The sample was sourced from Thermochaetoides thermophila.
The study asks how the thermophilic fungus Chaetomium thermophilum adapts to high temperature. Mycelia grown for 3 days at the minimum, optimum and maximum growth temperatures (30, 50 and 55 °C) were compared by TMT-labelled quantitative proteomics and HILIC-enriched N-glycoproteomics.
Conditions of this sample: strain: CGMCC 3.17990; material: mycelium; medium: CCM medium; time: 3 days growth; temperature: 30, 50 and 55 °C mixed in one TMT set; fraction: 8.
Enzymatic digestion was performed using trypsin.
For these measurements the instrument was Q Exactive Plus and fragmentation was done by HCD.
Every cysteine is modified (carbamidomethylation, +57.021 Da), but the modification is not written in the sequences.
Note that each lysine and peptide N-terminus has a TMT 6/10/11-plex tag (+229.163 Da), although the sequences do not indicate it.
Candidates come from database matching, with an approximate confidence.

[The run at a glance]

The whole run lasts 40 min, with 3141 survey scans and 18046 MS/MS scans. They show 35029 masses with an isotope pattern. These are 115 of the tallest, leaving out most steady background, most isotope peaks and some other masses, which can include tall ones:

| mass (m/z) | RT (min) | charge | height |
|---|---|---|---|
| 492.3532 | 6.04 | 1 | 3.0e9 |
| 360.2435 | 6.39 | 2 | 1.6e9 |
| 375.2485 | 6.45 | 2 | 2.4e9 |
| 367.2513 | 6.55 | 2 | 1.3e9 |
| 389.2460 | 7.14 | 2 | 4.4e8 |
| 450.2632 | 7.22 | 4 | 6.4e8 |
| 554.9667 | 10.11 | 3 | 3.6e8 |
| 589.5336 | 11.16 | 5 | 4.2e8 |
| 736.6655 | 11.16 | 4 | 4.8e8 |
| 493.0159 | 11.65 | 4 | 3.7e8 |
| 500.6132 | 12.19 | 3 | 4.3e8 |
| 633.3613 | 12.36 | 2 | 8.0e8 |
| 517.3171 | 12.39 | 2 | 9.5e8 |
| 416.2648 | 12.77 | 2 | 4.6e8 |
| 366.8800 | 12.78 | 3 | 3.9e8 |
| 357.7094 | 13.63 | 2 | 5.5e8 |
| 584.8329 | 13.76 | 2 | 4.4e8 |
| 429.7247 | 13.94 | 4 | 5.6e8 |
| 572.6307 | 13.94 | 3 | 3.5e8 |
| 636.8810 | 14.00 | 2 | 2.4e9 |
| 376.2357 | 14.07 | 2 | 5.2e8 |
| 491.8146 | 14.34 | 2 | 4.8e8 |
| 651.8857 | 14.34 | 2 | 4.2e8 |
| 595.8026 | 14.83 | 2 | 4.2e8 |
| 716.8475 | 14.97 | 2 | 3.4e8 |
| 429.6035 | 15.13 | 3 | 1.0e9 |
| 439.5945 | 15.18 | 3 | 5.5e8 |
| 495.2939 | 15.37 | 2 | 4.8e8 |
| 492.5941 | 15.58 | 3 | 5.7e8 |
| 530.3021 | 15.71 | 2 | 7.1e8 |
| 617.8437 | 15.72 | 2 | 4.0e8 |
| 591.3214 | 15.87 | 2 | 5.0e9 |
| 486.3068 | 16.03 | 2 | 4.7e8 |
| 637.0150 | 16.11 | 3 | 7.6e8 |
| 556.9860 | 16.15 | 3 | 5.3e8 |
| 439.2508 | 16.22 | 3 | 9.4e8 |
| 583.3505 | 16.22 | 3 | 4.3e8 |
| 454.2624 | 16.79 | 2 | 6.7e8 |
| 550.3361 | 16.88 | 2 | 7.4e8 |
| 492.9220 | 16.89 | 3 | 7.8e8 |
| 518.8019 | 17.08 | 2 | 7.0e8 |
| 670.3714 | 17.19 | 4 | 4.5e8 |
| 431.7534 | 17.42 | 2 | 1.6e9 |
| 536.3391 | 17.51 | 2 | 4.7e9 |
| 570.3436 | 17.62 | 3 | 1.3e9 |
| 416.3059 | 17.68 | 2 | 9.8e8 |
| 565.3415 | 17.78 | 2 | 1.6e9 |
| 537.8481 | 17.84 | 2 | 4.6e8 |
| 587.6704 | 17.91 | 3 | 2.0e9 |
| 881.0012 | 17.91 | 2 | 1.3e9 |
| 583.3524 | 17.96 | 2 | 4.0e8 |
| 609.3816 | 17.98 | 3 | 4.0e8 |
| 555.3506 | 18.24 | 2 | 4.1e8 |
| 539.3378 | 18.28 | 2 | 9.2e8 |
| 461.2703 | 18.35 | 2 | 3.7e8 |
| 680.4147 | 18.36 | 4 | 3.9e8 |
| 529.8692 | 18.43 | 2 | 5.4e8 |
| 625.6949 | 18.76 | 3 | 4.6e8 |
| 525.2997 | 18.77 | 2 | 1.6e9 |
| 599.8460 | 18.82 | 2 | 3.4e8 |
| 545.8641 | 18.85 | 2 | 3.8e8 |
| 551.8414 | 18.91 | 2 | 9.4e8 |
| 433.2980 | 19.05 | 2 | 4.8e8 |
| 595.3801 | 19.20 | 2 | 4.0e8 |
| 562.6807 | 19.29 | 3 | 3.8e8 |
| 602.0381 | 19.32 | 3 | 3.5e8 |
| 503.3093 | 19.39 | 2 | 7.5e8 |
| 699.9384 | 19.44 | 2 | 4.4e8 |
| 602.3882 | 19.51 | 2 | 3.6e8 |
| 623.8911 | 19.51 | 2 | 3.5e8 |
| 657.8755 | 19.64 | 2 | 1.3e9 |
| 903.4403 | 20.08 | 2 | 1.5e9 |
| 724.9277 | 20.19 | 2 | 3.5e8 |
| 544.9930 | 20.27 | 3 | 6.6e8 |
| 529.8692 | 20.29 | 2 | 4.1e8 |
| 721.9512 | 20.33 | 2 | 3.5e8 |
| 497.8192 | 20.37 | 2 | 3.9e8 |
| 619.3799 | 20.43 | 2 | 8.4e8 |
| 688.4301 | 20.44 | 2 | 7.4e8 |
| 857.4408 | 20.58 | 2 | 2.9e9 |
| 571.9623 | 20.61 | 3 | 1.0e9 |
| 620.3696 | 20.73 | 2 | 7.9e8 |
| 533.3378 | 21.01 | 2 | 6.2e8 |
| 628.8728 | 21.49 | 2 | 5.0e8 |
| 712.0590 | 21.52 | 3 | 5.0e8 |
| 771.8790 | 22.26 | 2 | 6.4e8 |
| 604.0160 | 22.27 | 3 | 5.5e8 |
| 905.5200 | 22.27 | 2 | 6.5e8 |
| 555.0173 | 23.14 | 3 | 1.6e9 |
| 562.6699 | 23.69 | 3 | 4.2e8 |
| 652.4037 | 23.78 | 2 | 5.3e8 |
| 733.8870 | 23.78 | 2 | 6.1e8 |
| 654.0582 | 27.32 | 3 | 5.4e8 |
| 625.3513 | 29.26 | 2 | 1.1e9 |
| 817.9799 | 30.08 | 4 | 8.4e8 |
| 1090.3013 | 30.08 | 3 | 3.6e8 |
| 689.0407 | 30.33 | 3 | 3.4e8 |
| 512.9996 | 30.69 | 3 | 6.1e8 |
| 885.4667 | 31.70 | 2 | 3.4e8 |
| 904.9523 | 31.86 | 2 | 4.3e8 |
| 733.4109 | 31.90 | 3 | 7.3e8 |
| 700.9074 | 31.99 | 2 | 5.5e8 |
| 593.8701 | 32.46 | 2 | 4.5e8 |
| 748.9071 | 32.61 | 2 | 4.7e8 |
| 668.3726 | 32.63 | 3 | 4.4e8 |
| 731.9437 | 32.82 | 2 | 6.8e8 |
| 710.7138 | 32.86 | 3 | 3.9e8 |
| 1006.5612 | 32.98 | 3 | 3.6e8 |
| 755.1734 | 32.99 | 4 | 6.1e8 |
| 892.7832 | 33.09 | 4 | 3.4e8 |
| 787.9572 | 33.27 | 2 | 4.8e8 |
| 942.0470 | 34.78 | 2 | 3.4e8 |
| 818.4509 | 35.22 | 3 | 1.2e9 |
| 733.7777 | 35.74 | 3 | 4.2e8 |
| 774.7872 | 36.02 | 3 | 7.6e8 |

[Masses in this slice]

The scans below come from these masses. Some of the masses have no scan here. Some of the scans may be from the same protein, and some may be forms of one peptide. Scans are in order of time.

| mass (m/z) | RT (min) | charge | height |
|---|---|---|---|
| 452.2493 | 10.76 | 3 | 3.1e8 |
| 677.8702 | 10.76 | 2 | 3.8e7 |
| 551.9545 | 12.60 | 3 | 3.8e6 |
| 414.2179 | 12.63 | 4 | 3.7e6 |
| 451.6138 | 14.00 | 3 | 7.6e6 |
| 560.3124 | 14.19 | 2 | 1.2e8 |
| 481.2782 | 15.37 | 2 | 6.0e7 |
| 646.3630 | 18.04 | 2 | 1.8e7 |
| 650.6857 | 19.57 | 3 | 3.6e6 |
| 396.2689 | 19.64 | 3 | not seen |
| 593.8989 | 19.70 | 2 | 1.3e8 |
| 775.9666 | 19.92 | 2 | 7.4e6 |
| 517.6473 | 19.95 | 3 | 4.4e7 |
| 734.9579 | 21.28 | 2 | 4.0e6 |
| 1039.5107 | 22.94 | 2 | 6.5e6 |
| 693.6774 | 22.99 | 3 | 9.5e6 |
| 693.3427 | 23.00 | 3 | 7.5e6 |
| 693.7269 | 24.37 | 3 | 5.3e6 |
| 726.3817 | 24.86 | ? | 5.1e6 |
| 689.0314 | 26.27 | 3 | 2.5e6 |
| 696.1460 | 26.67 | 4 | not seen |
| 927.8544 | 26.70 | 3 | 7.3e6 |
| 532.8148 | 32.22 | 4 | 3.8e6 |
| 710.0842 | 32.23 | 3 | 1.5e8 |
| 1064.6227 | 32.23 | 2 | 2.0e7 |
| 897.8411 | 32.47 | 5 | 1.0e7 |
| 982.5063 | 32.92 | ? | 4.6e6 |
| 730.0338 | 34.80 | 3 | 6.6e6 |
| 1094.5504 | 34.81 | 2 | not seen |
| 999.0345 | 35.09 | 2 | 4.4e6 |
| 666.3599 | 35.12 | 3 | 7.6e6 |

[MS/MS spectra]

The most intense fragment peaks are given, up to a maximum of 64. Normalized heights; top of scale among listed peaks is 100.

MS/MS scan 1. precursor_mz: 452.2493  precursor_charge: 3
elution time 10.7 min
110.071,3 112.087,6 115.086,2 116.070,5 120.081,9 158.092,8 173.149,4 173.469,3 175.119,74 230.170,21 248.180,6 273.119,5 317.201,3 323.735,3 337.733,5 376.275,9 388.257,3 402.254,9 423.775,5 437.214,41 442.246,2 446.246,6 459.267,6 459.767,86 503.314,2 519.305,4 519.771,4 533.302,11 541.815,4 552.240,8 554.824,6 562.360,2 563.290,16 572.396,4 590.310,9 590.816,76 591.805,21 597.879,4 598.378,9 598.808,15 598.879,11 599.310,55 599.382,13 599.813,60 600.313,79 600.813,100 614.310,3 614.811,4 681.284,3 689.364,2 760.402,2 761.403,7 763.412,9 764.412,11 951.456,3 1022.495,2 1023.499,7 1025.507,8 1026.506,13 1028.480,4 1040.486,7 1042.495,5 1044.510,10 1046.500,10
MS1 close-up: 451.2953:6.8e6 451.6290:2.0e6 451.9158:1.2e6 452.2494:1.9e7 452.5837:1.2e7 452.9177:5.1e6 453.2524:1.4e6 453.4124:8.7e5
Peptide call: SKEDFDR
Probability: 99%
Source protein: Probable electron transfer flavoprotein subunit alpha (CTHT_0034170, G0S648, Chaetomium thermophilum)
Explained peaks:
* 112.087 = R-NH3 immonium
* 120.081 = F immonium
* 158.092 = y1-NH3+
* 175.119 = y1+
* 230.170 = tag ion
* 273.119 = y2-NH3+
* 317.201 = b1+
* 337.733 = b2++
* 402.254 = b3++
* 437.214 = y3+
* 446.246 = prec-H2O+++
* 459.767 = b4++
* 519.771 = y6++
* 533.302 = b5++
* 552.240 = y4+
* 590.816 = b6++
* 681.284 = y5+

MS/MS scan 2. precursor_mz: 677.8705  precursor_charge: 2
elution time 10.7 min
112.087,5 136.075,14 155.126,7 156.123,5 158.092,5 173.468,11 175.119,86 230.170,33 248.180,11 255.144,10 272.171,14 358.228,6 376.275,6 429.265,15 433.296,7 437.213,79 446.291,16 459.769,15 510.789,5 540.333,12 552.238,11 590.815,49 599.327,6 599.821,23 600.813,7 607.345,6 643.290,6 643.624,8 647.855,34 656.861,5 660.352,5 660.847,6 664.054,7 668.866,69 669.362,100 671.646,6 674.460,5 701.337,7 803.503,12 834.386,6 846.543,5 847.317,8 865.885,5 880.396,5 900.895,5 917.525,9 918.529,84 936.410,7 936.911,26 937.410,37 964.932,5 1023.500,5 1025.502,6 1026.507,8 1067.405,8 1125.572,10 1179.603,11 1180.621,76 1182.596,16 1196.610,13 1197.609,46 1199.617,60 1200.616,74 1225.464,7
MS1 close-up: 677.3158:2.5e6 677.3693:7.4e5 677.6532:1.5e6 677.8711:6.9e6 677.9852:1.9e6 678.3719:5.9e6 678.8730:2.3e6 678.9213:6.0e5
The same neutral mass as scan 1, in a different charge state and at about the same time. Recurring here: that scan's b4++, b6++, y1+, y3+ and y4+.
Peptide call: SKEDFDR
Probability: 80%
Source protein: Probable electron transfer flavoprotein subunit alpha (CTHT_0034170, G0S648, Chaetomium thermophilum), if the peptide is right
Explained peaks:
* 112.087 = R-NH3 immonium
* 158.092 = y1-NH3+
* 175.119 = y1+
* 230.170 = tag ion
* 437.213 = y3+
* 459.769 = b4++
* 552.238 = y4+
* 590.815 = b6++
* 668.866 = prec-H2O++
* 669.362 = prec-NH3++
* 674.460 = b2+
* 803.503 = b3+
* 918.529 = b4+
* 1180.621 = b6+

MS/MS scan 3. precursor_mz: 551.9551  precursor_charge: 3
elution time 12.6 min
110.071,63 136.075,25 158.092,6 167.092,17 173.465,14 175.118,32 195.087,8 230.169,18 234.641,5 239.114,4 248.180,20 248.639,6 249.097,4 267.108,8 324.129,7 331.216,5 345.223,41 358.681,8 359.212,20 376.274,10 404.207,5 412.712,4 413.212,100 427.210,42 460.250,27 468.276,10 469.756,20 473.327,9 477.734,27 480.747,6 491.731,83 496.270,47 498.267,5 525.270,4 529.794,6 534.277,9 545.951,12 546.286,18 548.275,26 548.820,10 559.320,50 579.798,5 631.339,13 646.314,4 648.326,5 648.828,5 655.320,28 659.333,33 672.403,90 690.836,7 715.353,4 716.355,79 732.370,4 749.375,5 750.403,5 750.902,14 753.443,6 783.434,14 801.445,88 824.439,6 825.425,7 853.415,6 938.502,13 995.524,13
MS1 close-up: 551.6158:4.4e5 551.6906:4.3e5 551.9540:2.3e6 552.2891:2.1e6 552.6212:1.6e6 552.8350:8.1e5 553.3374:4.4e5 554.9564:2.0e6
Peptide call: EHYGHELVDAVR
Probability: 99%
Source protein: Putative calcium-dependent phospholipid binding protein (CTHT_0008260, G0S004, Chaetomium thermophilum)
Explained peaks:
* 110.071 = H immonium
* 136.075 = Y immonium
* 158.092 = y1-NH3+
* 167.092 = internal-GH-CO
* 175.118 = y1+
* 195.087 = internal-GH
* 230.169 = tag ion
* 239.114 = internal-HE-CO
* 248.639 = b2++
* 249.097 = internal-HE-H2O
* 267.108 = internal-HE
* 324.129 = internal-GHE
* 331.216 = a1+
* 345.223 = y3+
* 358.681 = b4++
* 359.212 = b1+
* 427.210 = b5++
* 460.250 = y4+
* 468.276 = a2+
* 469.756 = y8++
* 491.731 = b6++
* 496.270 = b2+
* 498.267 = y9++
* 545.951 = prec-H2O+++
* 546.286 = prec-H2O+++ isotope
* 548.275 = b7++
* 559.320 = y5+
* 579.798 = y10++
* 631.339 = a3+
* 646.314 = b9-H2O++
* 648.326 = y11++
* 648.828 = y11++ isotope
* 655.320 = b9++
* 659.333 = b3+
* 672.403 = y6+
* 690.836 = b10++
* 716.355 = b4+
* 783.434 = y7-H2O+
* 801.445 = y7+
* 853.415 = b5+
* 938.502 = y8+
* 995.524 = y9+

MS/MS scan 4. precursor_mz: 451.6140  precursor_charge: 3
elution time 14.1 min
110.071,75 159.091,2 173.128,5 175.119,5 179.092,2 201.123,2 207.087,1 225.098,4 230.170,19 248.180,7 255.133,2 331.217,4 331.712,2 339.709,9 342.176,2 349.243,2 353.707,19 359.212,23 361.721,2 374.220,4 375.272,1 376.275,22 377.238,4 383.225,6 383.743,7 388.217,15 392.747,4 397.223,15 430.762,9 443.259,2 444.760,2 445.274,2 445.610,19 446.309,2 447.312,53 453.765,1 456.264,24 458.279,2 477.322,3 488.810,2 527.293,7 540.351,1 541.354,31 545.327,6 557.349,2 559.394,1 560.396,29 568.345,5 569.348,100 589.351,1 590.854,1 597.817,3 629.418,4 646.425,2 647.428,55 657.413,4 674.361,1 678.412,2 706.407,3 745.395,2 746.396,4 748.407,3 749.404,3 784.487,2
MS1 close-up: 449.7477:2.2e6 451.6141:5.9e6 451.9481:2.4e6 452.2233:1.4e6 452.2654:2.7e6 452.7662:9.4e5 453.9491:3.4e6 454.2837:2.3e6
Peptide call: EPLHSLAK
Probability: 99%
Source protein: Xylanolytic transcriptional activator regulatory domain-containing protein (CTHT_0033500, G0S5T0, Chaetomium thermophilum)
Explained peaks:
* 110.071 = H immonium
* 173.128 = internal-SL-CO
* 201.123 = internal-SL
* 207.087 = internal-HS-H2O
* 225.098 = internal-HS
* 230.170 = tag ion
* 331.217 = a1+
* 353.707 = b4++
* 359.212 = b1+
* 376.275 = y1+
* 383.743 = y5-H2O++
* 388.217 = b5-H2O++
* 392.747 = y5++
* 397.223 = b5++
* 444.760 = b6-H2O++
* 445.610 = prec-H2O+++
* 447.312 = y2+
* 453.765 = b6++
* 456.264 = b2+
* 488.810 = y7-H2O++
* 541.354 = a3+
* 560.396 = y3+
* 569.348 = b3+
* 629.418 = y4-H2O+
* 647.428 = y4+
* 678.412 = a4+
* 706.407 = b4+
* 784.487 = y5+

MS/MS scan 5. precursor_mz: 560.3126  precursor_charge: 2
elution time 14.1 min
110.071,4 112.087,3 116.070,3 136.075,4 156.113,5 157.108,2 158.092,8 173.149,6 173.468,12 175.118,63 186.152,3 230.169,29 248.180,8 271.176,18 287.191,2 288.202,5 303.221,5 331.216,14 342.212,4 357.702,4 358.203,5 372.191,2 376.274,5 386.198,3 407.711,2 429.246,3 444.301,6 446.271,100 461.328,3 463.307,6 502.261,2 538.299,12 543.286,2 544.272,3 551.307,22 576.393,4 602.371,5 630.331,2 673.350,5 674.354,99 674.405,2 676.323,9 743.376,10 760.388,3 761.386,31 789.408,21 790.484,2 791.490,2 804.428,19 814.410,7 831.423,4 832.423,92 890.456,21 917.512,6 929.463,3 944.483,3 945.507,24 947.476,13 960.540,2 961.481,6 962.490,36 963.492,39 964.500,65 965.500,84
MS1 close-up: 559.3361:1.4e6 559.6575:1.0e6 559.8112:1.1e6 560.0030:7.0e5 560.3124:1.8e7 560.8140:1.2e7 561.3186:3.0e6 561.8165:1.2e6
Peptide call: TLDDSAIR
Probability: 99%
Source protein: Adenylosuccinate lyase (CTHT_0024020, G0S543, Chaetomium thermophilum)
Explained peaks:
* 112.087 = R-NH3 immonium
* 157.108 = y1-H2O+
* 158.092 = y1-NH3+
* 175.118 = y1+
* 230.169 = tag ion
* 271.176 = y2-NH3+
* 288.202 = y2+
* 303.221 = a1+
* 331.216 = b1+
* 342.212 = y3-NH3+
* 386.198 = y7-H2O++
* 429.246 = y4-NH3+
* 444.301 = b2+
* 446.271 = y4+
* 543.286 = y5-H2O+
* 544.272 = y5-NH3+
* 551.307 = prec-H2O++
* 674.354 = b4+
* 676.323 = y6+
* 743.376 = b5-H2O+
* 761.386 = b5+
* 789.408 = y7+
* 804.428 = a6+
* 814.410 = b6-H2O+
* 832.423 = b6+
* 917.512 = a7+
* 945.507 = b7+

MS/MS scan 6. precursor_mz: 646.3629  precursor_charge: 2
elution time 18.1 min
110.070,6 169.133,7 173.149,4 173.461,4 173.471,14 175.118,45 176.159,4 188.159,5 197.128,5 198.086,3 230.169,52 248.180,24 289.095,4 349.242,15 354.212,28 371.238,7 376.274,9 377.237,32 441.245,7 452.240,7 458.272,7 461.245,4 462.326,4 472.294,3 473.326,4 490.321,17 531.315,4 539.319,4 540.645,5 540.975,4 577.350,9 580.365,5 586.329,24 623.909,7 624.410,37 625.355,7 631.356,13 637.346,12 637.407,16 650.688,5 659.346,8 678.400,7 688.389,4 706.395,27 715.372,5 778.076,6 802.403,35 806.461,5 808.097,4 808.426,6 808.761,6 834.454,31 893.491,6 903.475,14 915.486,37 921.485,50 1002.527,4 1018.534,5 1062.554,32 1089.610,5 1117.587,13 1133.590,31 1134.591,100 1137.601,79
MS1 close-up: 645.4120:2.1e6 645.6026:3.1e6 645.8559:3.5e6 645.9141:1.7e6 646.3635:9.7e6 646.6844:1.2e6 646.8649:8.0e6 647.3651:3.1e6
Peptide call: FISEQSPVR
Probability: 99%
Source protein: COP9 signalosome complex subunit 4 (CTHT_0003680, G0RZP3, Chaetomium thermophilum)
Explained peaks:
* 169.133 = internal-PV-CO
* 175.118 = y1+
* 197.128 = internal-PV
* 230.169 = tag ion
* 349.242 = a1+
* 354.212 = y3-NH3+
* 371.238 = y3+
* 377.237 = b1+
* 441.245 = y4-NH3+
* 458.272 = y4+
* 462.326 = a2+
* 490.321 = b2+
* 577.350 = b3+
* 586.329 = y5+
* 678.400 = a4+
* 688.389 = b4-H2O+
* 706.395 = b4+
* 715.372 = y6+
* 802.403 = y7+
* 806.461 = a5+
* 834.454 = b5+
* 893.491 = a6+
* 903.475 = b6-H2O+
* 915.486 = y8+
* 921.485 = b6+
* 1018.534 = b7+

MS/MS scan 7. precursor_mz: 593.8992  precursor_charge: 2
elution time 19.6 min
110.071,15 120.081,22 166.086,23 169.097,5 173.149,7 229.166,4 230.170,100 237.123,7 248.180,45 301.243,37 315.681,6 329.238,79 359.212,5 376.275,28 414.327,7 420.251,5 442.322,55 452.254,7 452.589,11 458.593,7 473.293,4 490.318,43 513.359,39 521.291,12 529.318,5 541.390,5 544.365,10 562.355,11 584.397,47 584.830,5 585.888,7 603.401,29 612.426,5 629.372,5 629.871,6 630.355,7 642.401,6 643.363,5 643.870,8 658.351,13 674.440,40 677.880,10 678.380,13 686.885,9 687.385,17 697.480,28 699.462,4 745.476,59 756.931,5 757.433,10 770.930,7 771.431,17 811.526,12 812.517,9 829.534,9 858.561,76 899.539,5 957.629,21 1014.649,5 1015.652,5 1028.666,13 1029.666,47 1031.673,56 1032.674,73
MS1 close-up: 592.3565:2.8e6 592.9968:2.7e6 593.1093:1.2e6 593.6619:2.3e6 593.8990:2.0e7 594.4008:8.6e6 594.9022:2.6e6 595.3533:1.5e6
Peptide call: VIAAINK
Probability: 99%
Source protein: Probable electron transfer flavoprotein subunit alpha (CTHT_0034170, G0S648, Chaetomium thermophilum)
Explained peaks:
* 230.170 = tag ion
* 301.243 = a1+
* 329.238 = b1+
* 376.275 = y1+
* 414.327 = a2+
* 442.322 = b2+
* 473.293 = y2-NH3+
* 490.318 = y2+
* 513.359 = b3+
* 584.397 = b4+
* 603.401 = y3+
* 674.440 = y4+
* 697.480 = b5+
* 745.476 = y5+
* 811.526 = b6+
* 858.561 = y6+

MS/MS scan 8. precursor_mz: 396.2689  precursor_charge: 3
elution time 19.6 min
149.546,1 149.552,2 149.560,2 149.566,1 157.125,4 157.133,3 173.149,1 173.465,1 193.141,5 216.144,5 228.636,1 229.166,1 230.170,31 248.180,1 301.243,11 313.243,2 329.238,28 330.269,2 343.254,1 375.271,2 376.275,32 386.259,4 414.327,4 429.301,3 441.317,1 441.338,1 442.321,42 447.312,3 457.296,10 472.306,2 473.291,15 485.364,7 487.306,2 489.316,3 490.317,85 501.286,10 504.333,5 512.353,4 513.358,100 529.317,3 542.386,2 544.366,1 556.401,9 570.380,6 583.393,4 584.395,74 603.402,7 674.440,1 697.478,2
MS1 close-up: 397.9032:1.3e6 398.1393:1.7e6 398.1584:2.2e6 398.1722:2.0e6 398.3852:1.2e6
Same neutral mass as scan 7, in a different charge state and at about the same time. Shared peaks include that scan's b2+, b3+, b4+, b5+, y1+, y2+, y3+ and y4+.
Peptide call: VIAAINK
Probability: 99%
Source protein: Probable electron transfer flavoprotein subunit alpha (CTHT_0034170, G0S648, Chaetomium thermophilum)
Explained peaks:
* 230.170 = tag ion
* 301.243 = a1+
* 329.238 = b1+
* 376.275 = y1+
* 414.327 = a2+
* 442.321 = b2+
* 472.306 = y2-H2O+
* 473.291 = y2-NH3+
* 485.364 = a3+
* 490.317 = y2+
* 513.358 = b3+
* 556.401 = a4+
* 584.395 = b4+
* 603.402 = y3+
* 674.440 = y4+
* 697.478 = b5+

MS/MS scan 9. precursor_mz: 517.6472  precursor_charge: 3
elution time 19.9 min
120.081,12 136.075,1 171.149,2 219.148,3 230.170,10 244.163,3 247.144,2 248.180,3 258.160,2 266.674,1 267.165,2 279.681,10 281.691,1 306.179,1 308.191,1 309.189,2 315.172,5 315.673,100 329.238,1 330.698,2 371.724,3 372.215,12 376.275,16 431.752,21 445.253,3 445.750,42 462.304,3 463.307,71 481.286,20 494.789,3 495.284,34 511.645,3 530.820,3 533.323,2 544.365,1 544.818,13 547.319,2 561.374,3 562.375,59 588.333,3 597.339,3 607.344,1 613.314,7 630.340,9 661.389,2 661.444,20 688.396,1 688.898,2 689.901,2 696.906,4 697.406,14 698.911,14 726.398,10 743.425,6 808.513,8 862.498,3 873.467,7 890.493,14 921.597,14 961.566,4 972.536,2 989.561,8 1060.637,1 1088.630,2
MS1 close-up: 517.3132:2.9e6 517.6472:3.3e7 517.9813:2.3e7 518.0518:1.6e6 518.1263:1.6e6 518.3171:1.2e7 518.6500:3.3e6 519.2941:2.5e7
Peptide call: REDIFVVSK
Probability: 99%
Source protein: Reductase-like protein (CTHT_0011490, G0S0W6, Chaetomium thermophilum)
Explained peaks:
* 120.081 = F immonium
* 219.148 = internal-FV-CO
* 230.170 = tag ion
* 247.144 = internal-FV
* 258.160 = b2++
* 281.691 = y3++
* 315.673 = b3++
* 372.215 = b4++
* 376.275 = y1+
* 445.750 = b5++
* 463.307 = y2+
* 495.284 = b6++
* 511.645 = prec-H2O+++
* 544.365 = y3-H2O+
* 544.818 = b7++
* 562.375 = y3+
* 588.333 = b8++
* 613.314 = b3-NH3+
* 630.340 = b3+
* 661.444 = y4+
* 726.398 = b4-NH3+
* 743.425 = b4+
* 808.513 = y5+
* 862.498 = a5+
* 873.467 = b5-NH3+
* 890.493 = b5+
* 921.597 = y6+
* 961.566 = a6+
* 972.536 = b6-NH3+
* 989.561 = b6+
* 1060.637 = a7+
* 1088.630 = b7+

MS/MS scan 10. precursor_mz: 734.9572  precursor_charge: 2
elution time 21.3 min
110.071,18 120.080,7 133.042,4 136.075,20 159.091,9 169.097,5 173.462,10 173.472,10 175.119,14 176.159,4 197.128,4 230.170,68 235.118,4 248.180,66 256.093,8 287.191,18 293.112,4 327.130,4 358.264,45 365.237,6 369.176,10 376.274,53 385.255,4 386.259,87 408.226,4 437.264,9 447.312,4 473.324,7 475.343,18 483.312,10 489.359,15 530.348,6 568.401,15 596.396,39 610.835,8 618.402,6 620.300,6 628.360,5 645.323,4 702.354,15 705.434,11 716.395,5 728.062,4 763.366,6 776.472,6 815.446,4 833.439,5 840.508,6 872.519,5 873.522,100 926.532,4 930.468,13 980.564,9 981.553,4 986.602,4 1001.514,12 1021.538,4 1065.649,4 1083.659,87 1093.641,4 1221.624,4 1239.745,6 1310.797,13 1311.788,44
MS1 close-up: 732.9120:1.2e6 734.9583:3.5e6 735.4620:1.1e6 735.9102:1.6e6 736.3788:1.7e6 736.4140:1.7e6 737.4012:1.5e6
Peptide call: GVPIPASEIK
Probability: 99%
Source protein: Uncharacterized protein (CTHT_0046820, G0S9R2, Chaetomium thermophilum)
Explained peaks:
* 169.097 = internal-PA
* 197.128 = internal-VP
* 230.170 = tag ion
* 287.191 = b1+
* 358.264 = a2+
* 376.274 = y1+
* 386.259 = b2+
* 437.264 = y6++
* 483.312 = b3+
* 489.359 = y2+
* 568.401 = a4+
* 596.396 = b4+
* 618.402 = y3+
* 705.434 = y4+
* 776.472 = y5+
* 873.522 = y6+
* 980.564 = b8+
* 986.602 = y7+
* 1065.649 = y8-H2O+
* 1083.659 = y8+
* 1093.641 = b9+

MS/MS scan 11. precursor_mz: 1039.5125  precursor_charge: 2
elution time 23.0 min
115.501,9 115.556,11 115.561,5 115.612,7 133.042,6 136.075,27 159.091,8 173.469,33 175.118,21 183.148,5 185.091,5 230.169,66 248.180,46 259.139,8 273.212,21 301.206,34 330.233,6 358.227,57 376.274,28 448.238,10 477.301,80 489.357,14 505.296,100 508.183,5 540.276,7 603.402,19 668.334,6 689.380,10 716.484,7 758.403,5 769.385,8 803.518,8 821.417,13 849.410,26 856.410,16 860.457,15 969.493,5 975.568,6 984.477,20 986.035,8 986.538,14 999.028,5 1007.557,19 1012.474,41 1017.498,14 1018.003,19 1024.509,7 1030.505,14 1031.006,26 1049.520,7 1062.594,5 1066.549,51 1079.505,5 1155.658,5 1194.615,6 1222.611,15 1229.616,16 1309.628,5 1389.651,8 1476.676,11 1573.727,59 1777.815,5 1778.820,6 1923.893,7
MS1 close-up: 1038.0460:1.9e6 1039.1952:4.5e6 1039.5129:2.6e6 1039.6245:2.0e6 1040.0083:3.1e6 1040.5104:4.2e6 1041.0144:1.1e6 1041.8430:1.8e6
Peptide call: AGFPSCYPISTQTYTR
Probability: 99%
Source protein: Adenylosuccinate lyase (CTHT_0024020, G0S543, Chaetomium thermophilum)
Explained peaks:
* 133.042 = C(cam) immonium
* 136.075 = Y immonium
* 175.118 = y1+
* 185.091 = internal-PS
* 230.169 = tag ion
* 259.139 = y2-NH3+
* 273.212 = a1+
* 301.206 = b1+
* 330.233 = a2+
* 358.227 = b2+
* 477.301 = a3+
* 505.296 = b3+
* 508.183 = internal-PSCY
* 540.276 = y4+
* 668.334 = y5+
* 689.380 = b5+
* 769.385 = y6+
* 821.417 = a6+
* 849.410 = b6+
* 856.410 = y7+
* 969.493 = y8+
* 984.477 = a7+
* 1012.474 = b7+
* 1030.505 = prec-H2O++
* 1031.006 = prec-NH3++
* 1049.520 = y9-NH3+
* 1066.549 = y9+
* 1194.615 = a9+
* 1222.611 = b9+
* 1229.616 = y10+
* 1389.651 = y11+
* 1476.676 = y12+
* 1573.727 = y13+
* 1777.815 = y15+
* 1778.820 = y15+ isotope

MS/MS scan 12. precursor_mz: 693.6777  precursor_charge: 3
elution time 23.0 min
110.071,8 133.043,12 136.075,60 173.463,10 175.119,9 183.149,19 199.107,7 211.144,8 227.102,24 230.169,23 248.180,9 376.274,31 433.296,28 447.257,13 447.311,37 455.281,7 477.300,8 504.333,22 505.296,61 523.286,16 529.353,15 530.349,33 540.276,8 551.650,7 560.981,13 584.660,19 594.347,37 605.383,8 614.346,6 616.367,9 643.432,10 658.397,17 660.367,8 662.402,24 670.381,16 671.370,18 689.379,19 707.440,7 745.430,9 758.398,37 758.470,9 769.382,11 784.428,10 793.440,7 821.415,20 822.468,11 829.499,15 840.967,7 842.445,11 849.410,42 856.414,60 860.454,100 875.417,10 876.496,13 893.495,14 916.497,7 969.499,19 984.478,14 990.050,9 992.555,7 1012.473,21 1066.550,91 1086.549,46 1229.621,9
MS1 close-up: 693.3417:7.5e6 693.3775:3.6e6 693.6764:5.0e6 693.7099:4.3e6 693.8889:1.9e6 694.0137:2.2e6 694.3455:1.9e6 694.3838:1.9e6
Peptide call: AGFPSCYPISTQTYTR isolated at M+1
Probability: 99%
Source protein: Adenylosuccinate lyase (CTHT_0024020, G0S543, Chaetomium thermophilum)
Explained peaks:
* 133.043 = C(cam) immonium
* 136.075 = Y immonium
* 175.119 = y1+
* 230.169 = tag ion
* 477.300 = a3+
* 505.296 = b3+
* 540.276 = y4+
* 671.370 = b5-H2O+
* 689.379 = b5+
* 769.382 = y6+
* 821.415 = a6+
* 849.410 = b6+
* 856.414 = y7+
* 969.499 = y8+
* 984.478 = a7+
* 1012.473 = b7+
* 1066.550 = y9+
* 1229.621 = y10+

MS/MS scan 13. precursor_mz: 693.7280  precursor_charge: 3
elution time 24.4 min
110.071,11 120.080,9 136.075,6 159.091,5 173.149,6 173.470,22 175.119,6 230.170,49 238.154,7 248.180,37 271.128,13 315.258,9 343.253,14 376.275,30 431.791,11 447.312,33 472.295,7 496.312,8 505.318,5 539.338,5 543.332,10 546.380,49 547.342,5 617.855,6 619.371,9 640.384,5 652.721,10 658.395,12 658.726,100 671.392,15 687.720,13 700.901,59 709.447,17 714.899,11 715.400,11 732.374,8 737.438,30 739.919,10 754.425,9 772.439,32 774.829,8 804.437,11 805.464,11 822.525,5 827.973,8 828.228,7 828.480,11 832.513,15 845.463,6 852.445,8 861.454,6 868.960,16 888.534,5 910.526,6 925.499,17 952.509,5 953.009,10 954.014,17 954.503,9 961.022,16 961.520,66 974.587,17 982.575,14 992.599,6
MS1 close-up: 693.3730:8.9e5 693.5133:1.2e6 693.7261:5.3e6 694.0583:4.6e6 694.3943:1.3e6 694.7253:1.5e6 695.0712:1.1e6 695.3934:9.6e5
Peptide call: LEEMLNEEKEK
Probability: 90%
Source protein: 3'(2'),5'-bisphosphate nucleotidase (CTHT_0019330, G0S319, Chaetomium thermophilum)
Explained peaks:
* 230.170 = tag ion
* 315.258 = a1+
* 343.253 = b1+
* 376.275 = y1+
* 431.791 = y3++
* 472.295 = b2+
* 496.312 = y4++
* 505.318 = y2+
* 617.855 = y6++
* 687.720 = prec-H2O+++
* 732.374 = b4+
* 739.919 = y8++
* 804.437 = y9++
* 845.463 = b5+
* 852.445 = b10++
* 868.960 = y10++
* 974.587 = y4-NH3+

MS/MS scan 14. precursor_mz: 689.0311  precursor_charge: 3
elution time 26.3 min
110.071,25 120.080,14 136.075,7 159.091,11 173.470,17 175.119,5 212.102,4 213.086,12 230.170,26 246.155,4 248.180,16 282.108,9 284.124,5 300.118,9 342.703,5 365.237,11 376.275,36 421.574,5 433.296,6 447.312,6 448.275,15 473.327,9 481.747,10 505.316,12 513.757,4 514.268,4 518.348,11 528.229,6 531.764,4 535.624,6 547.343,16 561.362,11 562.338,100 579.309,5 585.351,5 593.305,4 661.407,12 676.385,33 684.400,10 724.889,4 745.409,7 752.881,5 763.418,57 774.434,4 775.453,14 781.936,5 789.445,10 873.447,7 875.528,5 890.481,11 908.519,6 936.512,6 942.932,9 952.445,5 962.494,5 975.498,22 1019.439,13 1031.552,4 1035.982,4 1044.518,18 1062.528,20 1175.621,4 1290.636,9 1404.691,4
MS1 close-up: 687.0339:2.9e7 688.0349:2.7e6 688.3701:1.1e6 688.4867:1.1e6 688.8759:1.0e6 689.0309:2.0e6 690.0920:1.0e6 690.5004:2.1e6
Peptide call: FAIDSPDSLDNVGEK
Probability: 99%
Source protein: GTP-binding protein rho1-like protein (CTHT_0013650, G0S1H8, Chaetomium thermophilum)
Explained peaks:
* 120.080 = F immonium
* 213.086 = internal-PD
* 230.170 = tag ion
* 282.108 = internal-DSP-H2O
* 300.118 = internal-DSP
* 376.275 = y1+
* 448.275 = b2+
* 505.316 = y2+
* 528.229 = internal-PDSLD
* 561.362 = b3+
* 562.338 = y3+
* 661.407 = y4+
* 676.385 = b4+
* 745.409 = b5-H2O+
* 763.418 = b5+
* 775.453 = y5+
* 873.447 = y6-NH3+
* 890.481 = y6+
* 975.498 = b7+
* 1044.518 = b8-H2O+
* 1062.528 = b8+
* 1175.621 = b9+
* 1290.636 = b10+
* 1404.691 = b11+

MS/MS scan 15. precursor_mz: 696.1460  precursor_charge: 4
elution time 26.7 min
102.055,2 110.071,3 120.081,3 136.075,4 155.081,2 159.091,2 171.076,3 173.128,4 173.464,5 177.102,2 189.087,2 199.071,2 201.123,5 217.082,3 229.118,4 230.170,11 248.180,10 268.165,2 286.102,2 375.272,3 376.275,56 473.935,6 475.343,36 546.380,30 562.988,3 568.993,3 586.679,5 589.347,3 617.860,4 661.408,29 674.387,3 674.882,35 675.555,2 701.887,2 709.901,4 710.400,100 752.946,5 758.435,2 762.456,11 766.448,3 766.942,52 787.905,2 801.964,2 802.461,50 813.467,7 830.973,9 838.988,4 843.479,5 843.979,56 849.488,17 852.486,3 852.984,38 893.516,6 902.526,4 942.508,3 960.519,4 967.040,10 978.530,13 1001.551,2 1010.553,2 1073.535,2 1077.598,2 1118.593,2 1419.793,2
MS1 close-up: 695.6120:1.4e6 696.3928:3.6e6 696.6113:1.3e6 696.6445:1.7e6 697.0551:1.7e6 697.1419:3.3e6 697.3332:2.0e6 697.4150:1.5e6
Peptide call: TFVRPIYAGNAIATVESTDAVK
Probability: 99%
Source protein: Probable electron transfer flavoprotein subunit alpha (CTHT_0034170, G0S648, Chaetomium thermophilum)
Explained peaks:
* 102.055 = E immonium
* 120.081 = F immonium
* 136.075 = Y immonium
* 171.076 = internal-ST-H2O
* 173.128 = internal-TV-CO
* 189.087 = internal-ST
* 199.071 = internal-ES-H2O
* 201.123 = internal-TV
* 217.082 = internal-ES
* 229.118 = internal-VE
* 230.170 = tag ion
* 376.275 = y1+
* 475.343 = y2+
* 546.380 = y3+
* 589.347 = b8++
* 617.860 = b9++
* 661.408 = y4+
* 674.882 = b10++
* 701.887 = b11-NH3++
* 710.400 = b11++
* 758.435 = b12-NH3++
* 762.456 = y5+
* 766.942 = b12++
* 802.461 = b13++
* 843.979 = b14-H2O++
* 849.488 = y6+
* 852.984 = b14++
* 893.516 = b15-H2O++
* 902.526 = b15++
* 960.519 = y7-H2O+
* 967.040 = b16++
* 978.530 = y7+
* 1001.551 = b17-H2O++
* 1010.553 = b17++
* 1077.598 = y8+
* 1118.593 = b19++
* 1419.793 = b11+

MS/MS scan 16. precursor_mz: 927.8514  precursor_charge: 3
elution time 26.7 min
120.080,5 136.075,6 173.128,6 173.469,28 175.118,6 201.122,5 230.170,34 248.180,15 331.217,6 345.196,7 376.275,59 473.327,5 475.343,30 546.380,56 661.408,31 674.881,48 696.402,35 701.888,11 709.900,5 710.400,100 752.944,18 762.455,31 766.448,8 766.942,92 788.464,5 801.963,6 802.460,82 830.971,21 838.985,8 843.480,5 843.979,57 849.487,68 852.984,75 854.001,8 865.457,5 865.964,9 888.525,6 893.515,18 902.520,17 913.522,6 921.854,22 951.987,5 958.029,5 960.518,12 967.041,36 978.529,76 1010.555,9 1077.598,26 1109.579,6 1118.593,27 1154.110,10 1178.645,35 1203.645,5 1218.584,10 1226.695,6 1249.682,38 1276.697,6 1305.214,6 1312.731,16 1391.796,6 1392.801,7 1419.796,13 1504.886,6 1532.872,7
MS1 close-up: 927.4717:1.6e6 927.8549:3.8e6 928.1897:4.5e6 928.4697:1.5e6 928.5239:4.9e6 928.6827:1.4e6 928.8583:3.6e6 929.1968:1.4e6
Same neutral mass as scan 15, in a different charge state and at about the same time. Recurring here: scan 15's y1+, y2+, y3+, y4+, y5+, y6+, y7+ and y8+.
Peptide call: TFVRPIYAGNAIATVESTDAVK
Probability: 99%
Source protein: Probable electron transfer flavoprotein subunit alpha (CTHT_0034170, G0S648, Chaetomium thermophilum)
Explained peaks:
* 120.080 = F immonium
* 136.075 = Y immonium
* 173.128 = internal-TV-CO
* 201.122 = internal-TV
* 230.170 = tag ion
* 331.217 = b1+
* 376.275 = y1+
* 475.343 = y2+
* 546.380 = y3+
* 661.408 = y4+
* 674.881 = b10++
* 701.888 = b11-NH3++
* 710.400 = b11++
* 762.455 = y5+
* 766.942 = b12++
* 802.460 = b13++
* 843.979 = b14-H2O++
* 849.487 = y6+
* 852.984 = b14++
* 893.515 = b15-H2O++
* 902.520 = b15++
* 921.854 = prec-H2O+++
* 958.029 = b16-H2O++
* 960.518 = y7-H2O+
* 967.041 = b16++
* 978.529 = y7+
* 1010.555 = b17++
* 1077.598 = y8+
* 1109.579 = b19-H2O++
* 1118.593 = b19++
* 1154.110 = b20++
* 1178.645 = y9+
* 1203.645 = b21++
* 1249.682 = y10+
* 1391.796 = a11+
* 1392.801 = a11+ isotope
* 1419.796 = b11+
* 1504.886 = a12+
* 1532.872 = b12+

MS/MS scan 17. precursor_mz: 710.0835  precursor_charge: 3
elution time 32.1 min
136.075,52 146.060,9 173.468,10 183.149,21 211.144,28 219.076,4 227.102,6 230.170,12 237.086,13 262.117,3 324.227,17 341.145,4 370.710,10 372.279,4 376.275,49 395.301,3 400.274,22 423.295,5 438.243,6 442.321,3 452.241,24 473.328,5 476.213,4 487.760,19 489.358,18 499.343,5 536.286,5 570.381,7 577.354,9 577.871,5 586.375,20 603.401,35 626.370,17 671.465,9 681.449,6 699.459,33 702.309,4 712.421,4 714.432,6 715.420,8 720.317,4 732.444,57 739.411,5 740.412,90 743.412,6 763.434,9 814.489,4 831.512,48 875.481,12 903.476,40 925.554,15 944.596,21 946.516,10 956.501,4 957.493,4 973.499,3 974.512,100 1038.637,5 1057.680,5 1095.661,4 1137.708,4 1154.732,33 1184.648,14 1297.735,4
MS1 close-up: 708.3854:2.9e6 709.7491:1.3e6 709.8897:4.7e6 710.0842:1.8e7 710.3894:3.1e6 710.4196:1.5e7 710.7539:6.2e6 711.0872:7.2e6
Peptide call: GLPENYAPLLVENIK
Probability: 99%
Source protein: Probable electron transfer flavoprotein subunit alpha (CTHT_0034170, G0S648, Chaetomium thermophilum)
Explained peaks:
* 136.075 = Y immonium
* 183.149 = internal-LP-CO
* 211.144 = internal-LP
* 227.102 = internal-PE
* 230.170 = tag ion
* 324.227 = internal-PLL
* 341.145 = internal-PEN
* 372.279 = a2+
* 376.275 = y1+
* 400.274 = b2+
* 423.295 = internal-PLLV
* 489.358 = y2+
* 577.871 = y8++
* 586.375 = y3-NH3+
* 603.401 = y3+
* 626.370 = b4+
* 712.421 = a5+
* 714.432 = y4-H2O+
* 715.420 = y4-NH3+
* 732.444 = y4+
* 740.412 = b5+
* 814.489 = y5-NH3+
* 831.512 = y5+
* 875.481 = a6+
* 903.476 = b6+
* 944.596 = y6+
* 946.516 = a7+
* 956.501 = b7-H2O+
* 957.493 = b7-NH3+
* 974.512 = b7+
* 1057.680 = y7+
* 1137.708 = y8-NH3+
* 1154.732 = y8+
* 1184.648 = b9+
* 1297.735 = b10+

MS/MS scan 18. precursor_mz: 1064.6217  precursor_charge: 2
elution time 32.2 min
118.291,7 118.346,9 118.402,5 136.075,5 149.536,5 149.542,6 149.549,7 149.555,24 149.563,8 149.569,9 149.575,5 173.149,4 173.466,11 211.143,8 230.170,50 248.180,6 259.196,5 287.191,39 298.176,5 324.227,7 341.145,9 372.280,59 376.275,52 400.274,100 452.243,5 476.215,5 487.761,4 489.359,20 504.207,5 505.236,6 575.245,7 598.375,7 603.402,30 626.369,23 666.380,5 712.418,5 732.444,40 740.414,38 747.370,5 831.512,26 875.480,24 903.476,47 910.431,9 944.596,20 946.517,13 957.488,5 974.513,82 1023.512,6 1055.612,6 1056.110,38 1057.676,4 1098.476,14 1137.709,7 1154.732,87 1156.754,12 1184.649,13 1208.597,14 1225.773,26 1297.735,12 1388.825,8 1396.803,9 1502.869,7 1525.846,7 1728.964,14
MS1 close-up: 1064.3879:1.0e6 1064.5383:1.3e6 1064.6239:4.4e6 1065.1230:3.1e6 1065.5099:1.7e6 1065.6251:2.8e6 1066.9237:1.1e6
Same neutral mass as scan 17, at another charge and at about the same time. Shared peaks include scan 17's y1+, y2+, y3+, y4+, y5+, y6+, y7+ and y8+.
Peptide call: GLPENYAPLLVENIK
Probability: 99%
Source protein: Probable electron transfer flavoprotein subunit alpha (CTHT_0034170, G0S648, Chaetomium thermophilum)
Explained peaks:
* 136.075 = Y immonium
* 211.143 = internal-LP
* 230.170 = tag ion
* 259.196 = a1+
* 287.191 = b1+
* 324.227 = internal-PLL
* 341.145 = internal-PEN
* 372.280 = a2+
* 376.275 = y1+
* 400.274 = b2+
* 489.359 = y2+
* 504.207 = internal-PENY
* 575.245 = internal-PENYA
* 598.375 = a4+
* 603.402 = y3+
* 626.369 = b4+
* 666.380 = internal-PLLVEN
* 712.418 = a5+
* 732.444 = y4+
* 740.414 = b5+
* 831.512 = y5+
* 875.480 = a6+
* 903.476 = b6+
* 944.596 = y6+
* 946.517 = a7+
* 957.488 = b7-NH3+
* 974.513 = b7+
* 1055.612 = prec-H2O++
* 1056.110 = prec-NH3++
* 1057.676 = y7+
* 1137.709 = y8-NH3+
* 1154.732 = y8+
* 1184.649 = b9+
* 1225.773 = y9+
* 1297.735 = b10+
* 1388.825 = y10+
* 1396.803 = b11+
* 1502.869 = y11+
* 1525.846 = b12+
* 1728.964 = y13+

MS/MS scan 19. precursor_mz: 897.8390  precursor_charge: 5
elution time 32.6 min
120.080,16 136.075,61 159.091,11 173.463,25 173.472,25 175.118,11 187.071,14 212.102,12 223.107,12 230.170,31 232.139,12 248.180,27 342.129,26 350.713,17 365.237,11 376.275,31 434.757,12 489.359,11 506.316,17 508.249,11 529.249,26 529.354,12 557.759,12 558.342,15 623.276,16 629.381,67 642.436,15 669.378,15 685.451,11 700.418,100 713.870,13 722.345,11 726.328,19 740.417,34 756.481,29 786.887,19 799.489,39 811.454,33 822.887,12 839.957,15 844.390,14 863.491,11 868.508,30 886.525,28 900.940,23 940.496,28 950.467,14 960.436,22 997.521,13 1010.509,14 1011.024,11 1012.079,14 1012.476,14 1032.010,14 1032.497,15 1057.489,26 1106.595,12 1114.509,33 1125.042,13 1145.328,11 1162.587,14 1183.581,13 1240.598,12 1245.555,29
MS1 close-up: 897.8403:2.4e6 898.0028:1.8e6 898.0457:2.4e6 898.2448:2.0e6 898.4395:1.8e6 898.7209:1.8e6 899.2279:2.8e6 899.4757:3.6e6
Peptide call: no peptide assigned

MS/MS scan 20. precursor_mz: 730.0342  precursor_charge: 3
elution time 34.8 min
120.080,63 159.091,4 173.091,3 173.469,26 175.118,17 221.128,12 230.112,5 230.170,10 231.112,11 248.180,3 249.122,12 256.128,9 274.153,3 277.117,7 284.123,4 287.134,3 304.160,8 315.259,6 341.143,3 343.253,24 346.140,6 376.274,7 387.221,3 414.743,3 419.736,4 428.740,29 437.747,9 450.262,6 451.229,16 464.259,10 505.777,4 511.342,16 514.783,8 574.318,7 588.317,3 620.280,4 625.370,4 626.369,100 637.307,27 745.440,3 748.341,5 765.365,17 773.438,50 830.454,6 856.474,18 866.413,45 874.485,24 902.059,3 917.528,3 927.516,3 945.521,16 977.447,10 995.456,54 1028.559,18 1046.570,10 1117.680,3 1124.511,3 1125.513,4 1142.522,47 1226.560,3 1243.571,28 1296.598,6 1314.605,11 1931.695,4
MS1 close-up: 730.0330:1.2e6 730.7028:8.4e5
Peptide call: LPADFTATFETQWFER
Probability: 99%
Source protein: Adenylosuccinate lyase (CTHT_0024020, G0S543, Chaetomium thermophilum)
Explained peaks:
* 120.080 = F immonium
* 159.091 = W immonium
* 173.091 = internal-TA
* 175.118 = y1+
* 221.128 = internal-FT-CO
* 230.112 = internal-TQ
* 230.170 = tag ion
* 231.112 = internal-FT-H2O
* 249.122 = internal-FT
* 277.117 = internal-FE
* 284.123 = internal-PAD
* 287.134 = y2-NH3+
* 304.160 = y2+
* 315.259 = a1+
* 343.253 = b1+
* 451.229 = y3+
* 511.342 = b3+
* 620.280 = y4-NH3+
* 626.369 = b4+
* 637.307 = y4+
* 745.440 = a5+
* 748.341 = y5-NH3+
* 765.365 = y5+
* 773.438 = b5+
* 856.474 = b6-H2O+
* 866.413 = y6+
* 874.485 = b6+
* 917.528 = a7+
* 927.516 = b7-H2O+
* 945.521 = b7+
* 977.447 = y7-H2O+
* 995.456 = y7+
* 1028.559 = b8-H2O+
* 1046.570 = b8+
* 1124.511 = y8-H2O+
* 1125.513 = y8-H2O+ isotope
* 1142.522 = y8+
* 1243.571 = y9+
* 1296.598 = y10-H2O+
* 1314.605 = y10+

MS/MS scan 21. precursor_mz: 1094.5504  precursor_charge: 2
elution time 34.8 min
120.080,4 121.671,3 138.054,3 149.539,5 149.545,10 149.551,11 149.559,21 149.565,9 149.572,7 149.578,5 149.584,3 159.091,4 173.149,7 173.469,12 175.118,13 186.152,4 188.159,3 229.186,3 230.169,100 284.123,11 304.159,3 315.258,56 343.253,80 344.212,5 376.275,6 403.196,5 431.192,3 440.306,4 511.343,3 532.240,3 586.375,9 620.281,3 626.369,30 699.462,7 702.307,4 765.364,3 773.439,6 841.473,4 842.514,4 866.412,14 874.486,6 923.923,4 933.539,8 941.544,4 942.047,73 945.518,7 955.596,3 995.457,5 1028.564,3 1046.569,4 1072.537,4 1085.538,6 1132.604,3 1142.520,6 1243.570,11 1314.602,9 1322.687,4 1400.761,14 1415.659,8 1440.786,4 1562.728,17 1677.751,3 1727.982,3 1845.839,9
The same neutral mass as scan 20, at another charge and at about the same time. Recurring here: scan 20's y1+, y2+, y5+, y6+, y7+, y8+, y9+ and y10+.
Peptide call: LPADFTATFETQWFER
Probability: 99%
Source protein: Adenylosuccinate lyase (CTHT_0024020, G0S543, Chaetomium thermophilum)
Explained peaks:
* 120.080 = F immonium
* 159.091 = W immonium
* 175.118 = y1+
* 230.169 = tag ion
* 284.123 = internal-PAD
* 304.159 = y2+
* 315.258 = a1+
* 343.253 = b1+
* 431.192 = internal-PADF
* 440.306 = b2+
* 511.343 = b3+
* 532.240 = internal-PADFT
* 620.281 = y4-NH3+
* 626.369 = b4+
* 765.364 = y5+
* 773.439 = b5+
* 866.412 = y6+
* 874.486 = b6+
* 945.518 = b7+
* 995.457 = y7+
* 1028.564 = b8-H2O+
* 1046.569 = b8+
* 1085.538 = prec-H2O++
* 1142.520 = y8+
* 1243.570 = y9+
* 1314.602 = y10+
* 1322.687 = b10+
* 1415.659 = y11+
* 1562.728 = y12+
* 1677.751 = y13+
* 1845.839 = y15+

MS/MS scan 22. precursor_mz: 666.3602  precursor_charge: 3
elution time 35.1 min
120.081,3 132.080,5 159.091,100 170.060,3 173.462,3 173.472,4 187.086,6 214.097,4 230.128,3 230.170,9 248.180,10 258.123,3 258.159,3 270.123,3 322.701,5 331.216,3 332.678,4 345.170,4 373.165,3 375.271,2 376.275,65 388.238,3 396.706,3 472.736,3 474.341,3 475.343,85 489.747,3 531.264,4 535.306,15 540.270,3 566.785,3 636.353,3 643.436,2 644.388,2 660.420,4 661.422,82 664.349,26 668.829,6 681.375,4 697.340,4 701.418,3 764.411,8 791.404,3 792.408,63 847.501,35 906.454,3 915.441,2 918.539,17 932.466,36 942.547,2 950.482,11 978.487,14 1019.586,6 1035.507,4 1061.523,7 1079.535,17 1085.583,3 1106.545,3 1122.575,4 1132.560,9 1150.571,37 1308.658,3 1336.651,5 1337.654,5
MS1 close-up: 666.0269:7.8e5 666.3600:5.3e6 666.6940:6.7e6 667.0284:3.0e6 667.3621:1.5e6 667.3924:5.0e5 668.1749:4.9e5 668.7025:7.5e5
Peptide call: TGFEQWTAWWVK
Probability: 99%
Source protein: Uncharacterized protein (CTHT_0064040, G0SEK2, Chaetomium thermophilum)
Explained peaks:
* 120.081 = F immonium
* 159.091 = W immonium
* 230.128 = internal-AW-CO
* 230.170 = tag ion
* 258.123 = internal-AW
* 322.701 = y3-NH3++
* 331.216 = b1+
* 345.170 = internal-WW-CO
* 373.165 = internal-WW
* 376.275 = y1+
* 388.238 = b2+
* 475.343 = y2+
* 535.306 = b3+
* 636.353 = a4+
* 661.422 = y3+
* 664.349 = b4+
* 764.411 = a5+
* 792.408 = b5+
* 847.501 = y4+
* 918.539 = y5+
* 978.487 = b6+
* 1019.586 = y6+
* 1061.523 = b7-H2O+
* 1079.535 = b7+
* 1122.575 = a8+
* 1132.560 = b8-H2O+
* 1150.571 = b8+
* 1308.658 = a9+
* 1336.651 = b9+
* 1337.654 = b9+ isotope

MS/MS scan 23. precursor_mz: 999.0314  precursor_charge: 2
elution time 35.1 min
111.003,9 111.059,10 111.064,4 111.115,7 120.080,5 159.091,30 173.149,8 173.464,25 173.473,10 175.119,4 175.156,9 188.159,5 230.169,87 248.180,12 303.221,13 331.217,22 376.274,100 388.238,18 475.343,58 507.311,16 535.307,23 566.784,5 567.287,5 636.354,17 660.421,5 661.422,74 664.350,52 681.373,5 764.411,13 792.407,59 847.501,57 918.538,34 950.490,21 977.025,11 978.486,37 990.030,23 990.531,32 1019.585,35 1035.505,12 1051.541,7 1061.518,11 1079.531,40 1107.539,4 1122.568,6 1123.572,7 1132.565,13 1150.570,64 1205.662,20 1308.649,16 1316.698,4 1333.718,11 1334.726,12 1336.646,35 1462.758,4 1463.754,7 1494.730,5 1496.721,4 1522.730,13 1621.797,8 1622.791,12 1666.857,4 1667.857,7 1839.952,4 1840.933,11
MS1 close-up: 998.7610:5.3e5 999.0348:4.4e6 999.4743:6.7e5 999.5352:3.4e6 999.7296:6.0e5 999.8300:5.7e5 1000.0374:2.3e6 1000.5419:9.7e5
The same neutral mass as scan 22, at another charge and at about the same time. The peaks in common include scan 22's b8+, b9+, y1+, y2+, y3+, y4+, y5+ and y6+.
Peptide call: TGFEQWTAWWVK
Probability: 99%
Source protein: Uncharacterized protein (CTHT_0064040, G0SEK2, Chaetomium thermophilum)
Explained peaks:
* 120.080 = F immonium
* 159.091 = W immonium
* 230.169 = tag ion
* 303.221 = a1+
* 331.217 = b1+
* 376.274 = y1+
* 388.238 = b2+
* 475.343 = y2+
* 507.311 = a3+
* 535.307 = b3+
* 636.354 = a4+
* 661.422 = y3+
* 664.350 = b4+
* 764.411 = a5+
* 792.407 = b5+
* 847.501 = y4+
* 918.538 = y5+
* 950.490 = a6+
* 978.486 = b6+
* 990.030 = prec-H2O++
* 990.531 = prec-NH3++
* 1019.585 = y6+
* 1051.541 = a7+
* 1061.518 = b7-H2O+
* 1079.531 = b7+
* 1122.568 = a8+
* 1123.572 = a8+ isotope
* 1132.565 = b8-H2O+
* 1150.570 = b8+
* 1205.662 = y7+
* 1308.649 = a9+
* 1316.698 = y8-NH3+
* 1333.718 = y8+
* 1334.726 = y8+ isotope
* 1336.646 = b9+
* 1462.758 = y9+
* 1463.754 = y9+ isotope
* 1494.730 = a10+
* 1522.730 = b10+
* 1621.797 = b11+
* 1622.791 = b11+ isotope
* 1666.857 = y11+
* 1667.857 = y11+ isotope

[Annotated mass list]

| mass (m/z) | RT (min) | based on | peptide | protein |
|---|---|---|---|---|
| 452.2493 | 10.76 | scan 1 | SKEDFDR | Probable electron transfer flavoprotein subunit alpha (G0S648) |
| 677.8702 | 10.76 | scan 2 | SKEDFDR (uncertain) | Probable electron transfer flavoprotein subunit alpha (G0S648), if the peptide is right |
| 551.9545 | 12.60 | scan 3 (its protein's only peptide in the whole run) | EHYGHELVDAVR | Putative calcium-dependent phospholipid binding protein (G0S004) (rests on one peptide) |
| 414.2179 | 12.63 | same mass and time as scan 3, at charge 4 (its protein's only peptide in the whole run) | EHYGHELVDAVR | Putative calcium-dependent phospholipid binding protein (G0S004) (rests on one peptide) |
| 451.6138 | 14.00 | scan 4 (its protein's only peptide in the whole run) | EPLHSLAK | Xylanolytic transcriptional activator regulatory domain-containing protein (G0S5T0) (rests on one peptide) |
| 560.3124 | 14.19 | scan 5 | TLDDSAIR | Adenylosuccinate lyase (G0S543) |
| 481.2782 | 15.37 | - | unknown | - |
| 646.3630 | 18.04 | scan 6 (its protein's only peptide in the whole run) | FISEQSPVR | COP9 signalosome complex subunit 4 (G0RZP3) (rests on one peptide) |
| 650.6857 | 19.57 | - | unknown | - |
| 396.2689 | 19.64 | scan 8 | VIAAINK | Probable electron transfer flavoprotein subunit alpha (G0S648) |
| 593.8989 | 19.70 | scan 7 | VIAAINK | Probable electron transfer flavoprotein subunit alpha (G0S648) |
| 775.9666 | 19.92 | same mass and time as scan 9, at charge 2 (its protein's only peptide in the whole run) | REDIFVVSK | Reductase-like protein (G0S0W6) (rests on one peptide) |
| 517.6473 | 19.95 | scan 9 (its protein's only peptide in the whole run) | REDIFVVSK | Reductase-like protein (G0S0W6) (rests on one peptide) |
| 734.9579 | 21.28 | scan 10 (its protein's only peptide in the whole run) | GVPIPASEIK | Uncharacterized protein (G0S9R2) (rests on one peptide) |
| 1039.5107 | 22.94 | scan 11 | AGFPSCYPISTQTYTR | Adenylosuccinate lyase (G0S543) |
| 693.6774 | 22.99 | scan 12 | AGFPSCYPISTQTYTR isolated at M+1 | Adenylosuccinate lyase (G0S543) |
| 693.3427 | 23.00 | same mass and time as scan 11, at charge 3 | AGFPSCYPISTQTYTR | Adenylosuccinate lyase (G0S543) |
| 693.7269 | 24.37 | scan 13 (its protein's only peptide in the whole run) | LEEMLNEEKEK | 3'(2'),5'-bisphosphate nucleotidase (G0S319) (rests on one peptide) |
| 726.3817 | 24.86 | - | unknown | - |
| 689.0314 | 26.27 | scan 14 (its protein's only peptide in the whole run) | FAIDSPDSLDNVGEK | GTP-binding protein rho1-like protein (G0S1H8) (rests on one peptide) |
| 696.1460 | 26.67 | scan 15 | TFVRPIYAGNAIATVESTDAVK | Probable electron transfer flavoprotein subunit alpha (G0S648) |
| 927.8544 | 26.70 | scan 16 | TFVRPIYAGNAIATVESTDAVK | Probable electron transfer flavoprotein subunit alpha (G0S648) |
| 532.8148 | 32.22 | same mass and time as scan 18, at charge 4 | GLPENYAPLLVENIK | Probable electron transfer flavoprotein subunit alpha (G0S648) |
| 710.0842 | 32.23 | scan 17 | GLPENYAPLLVENIK | Probable electron transfer flavoprotein subunit alpha (G0S648) |
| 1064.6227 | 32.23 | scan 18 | GLPENYAPLLVENIK | Probable electron transfer flavoprotein subunit alpha (G0S648) |
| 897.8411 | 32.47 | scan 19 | unknown | - |
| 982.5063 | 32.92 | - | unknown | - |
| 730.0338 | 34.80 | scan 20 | LPADFTATFETQWFER | Adenylosuccinate lyase (G0S543) |
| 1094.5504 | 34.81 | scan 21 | LPADFTATFETQWFER | Adenylosuccinate lyase (G0S543) |
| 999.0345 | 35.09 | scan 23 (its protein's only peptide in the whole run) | TGFEQWTAWWVK | Uncharacterized protein (G0SEK2) (rests on one peptide) |
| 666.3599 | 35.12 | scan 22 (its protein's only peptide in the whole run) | TGFEQWTAWWVK | Uncharacterized protein (G0SEK2) (rests on one peptide) |

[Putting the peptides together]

- Scans 1, 7, 8, 15, 16, 17 and 18: 4 peptides of Probable electron transfer flavoprotein subunit alpha (CTHT_0034170, G0S648, Chaetomium thermophilum). These scans cover residues 104-118, 160-181, 244-250 and 313-319 of its 353 residues. Scan 2 may belong here too.
- Scans 5, 11, 12, 20 and 21: 3 peptides of Adenylosuccinate lyase (CTHT_0024020, G0S543, Chaetomium thermophilum). These scans cover residues 226-241 and 310-333 of its 482 residues.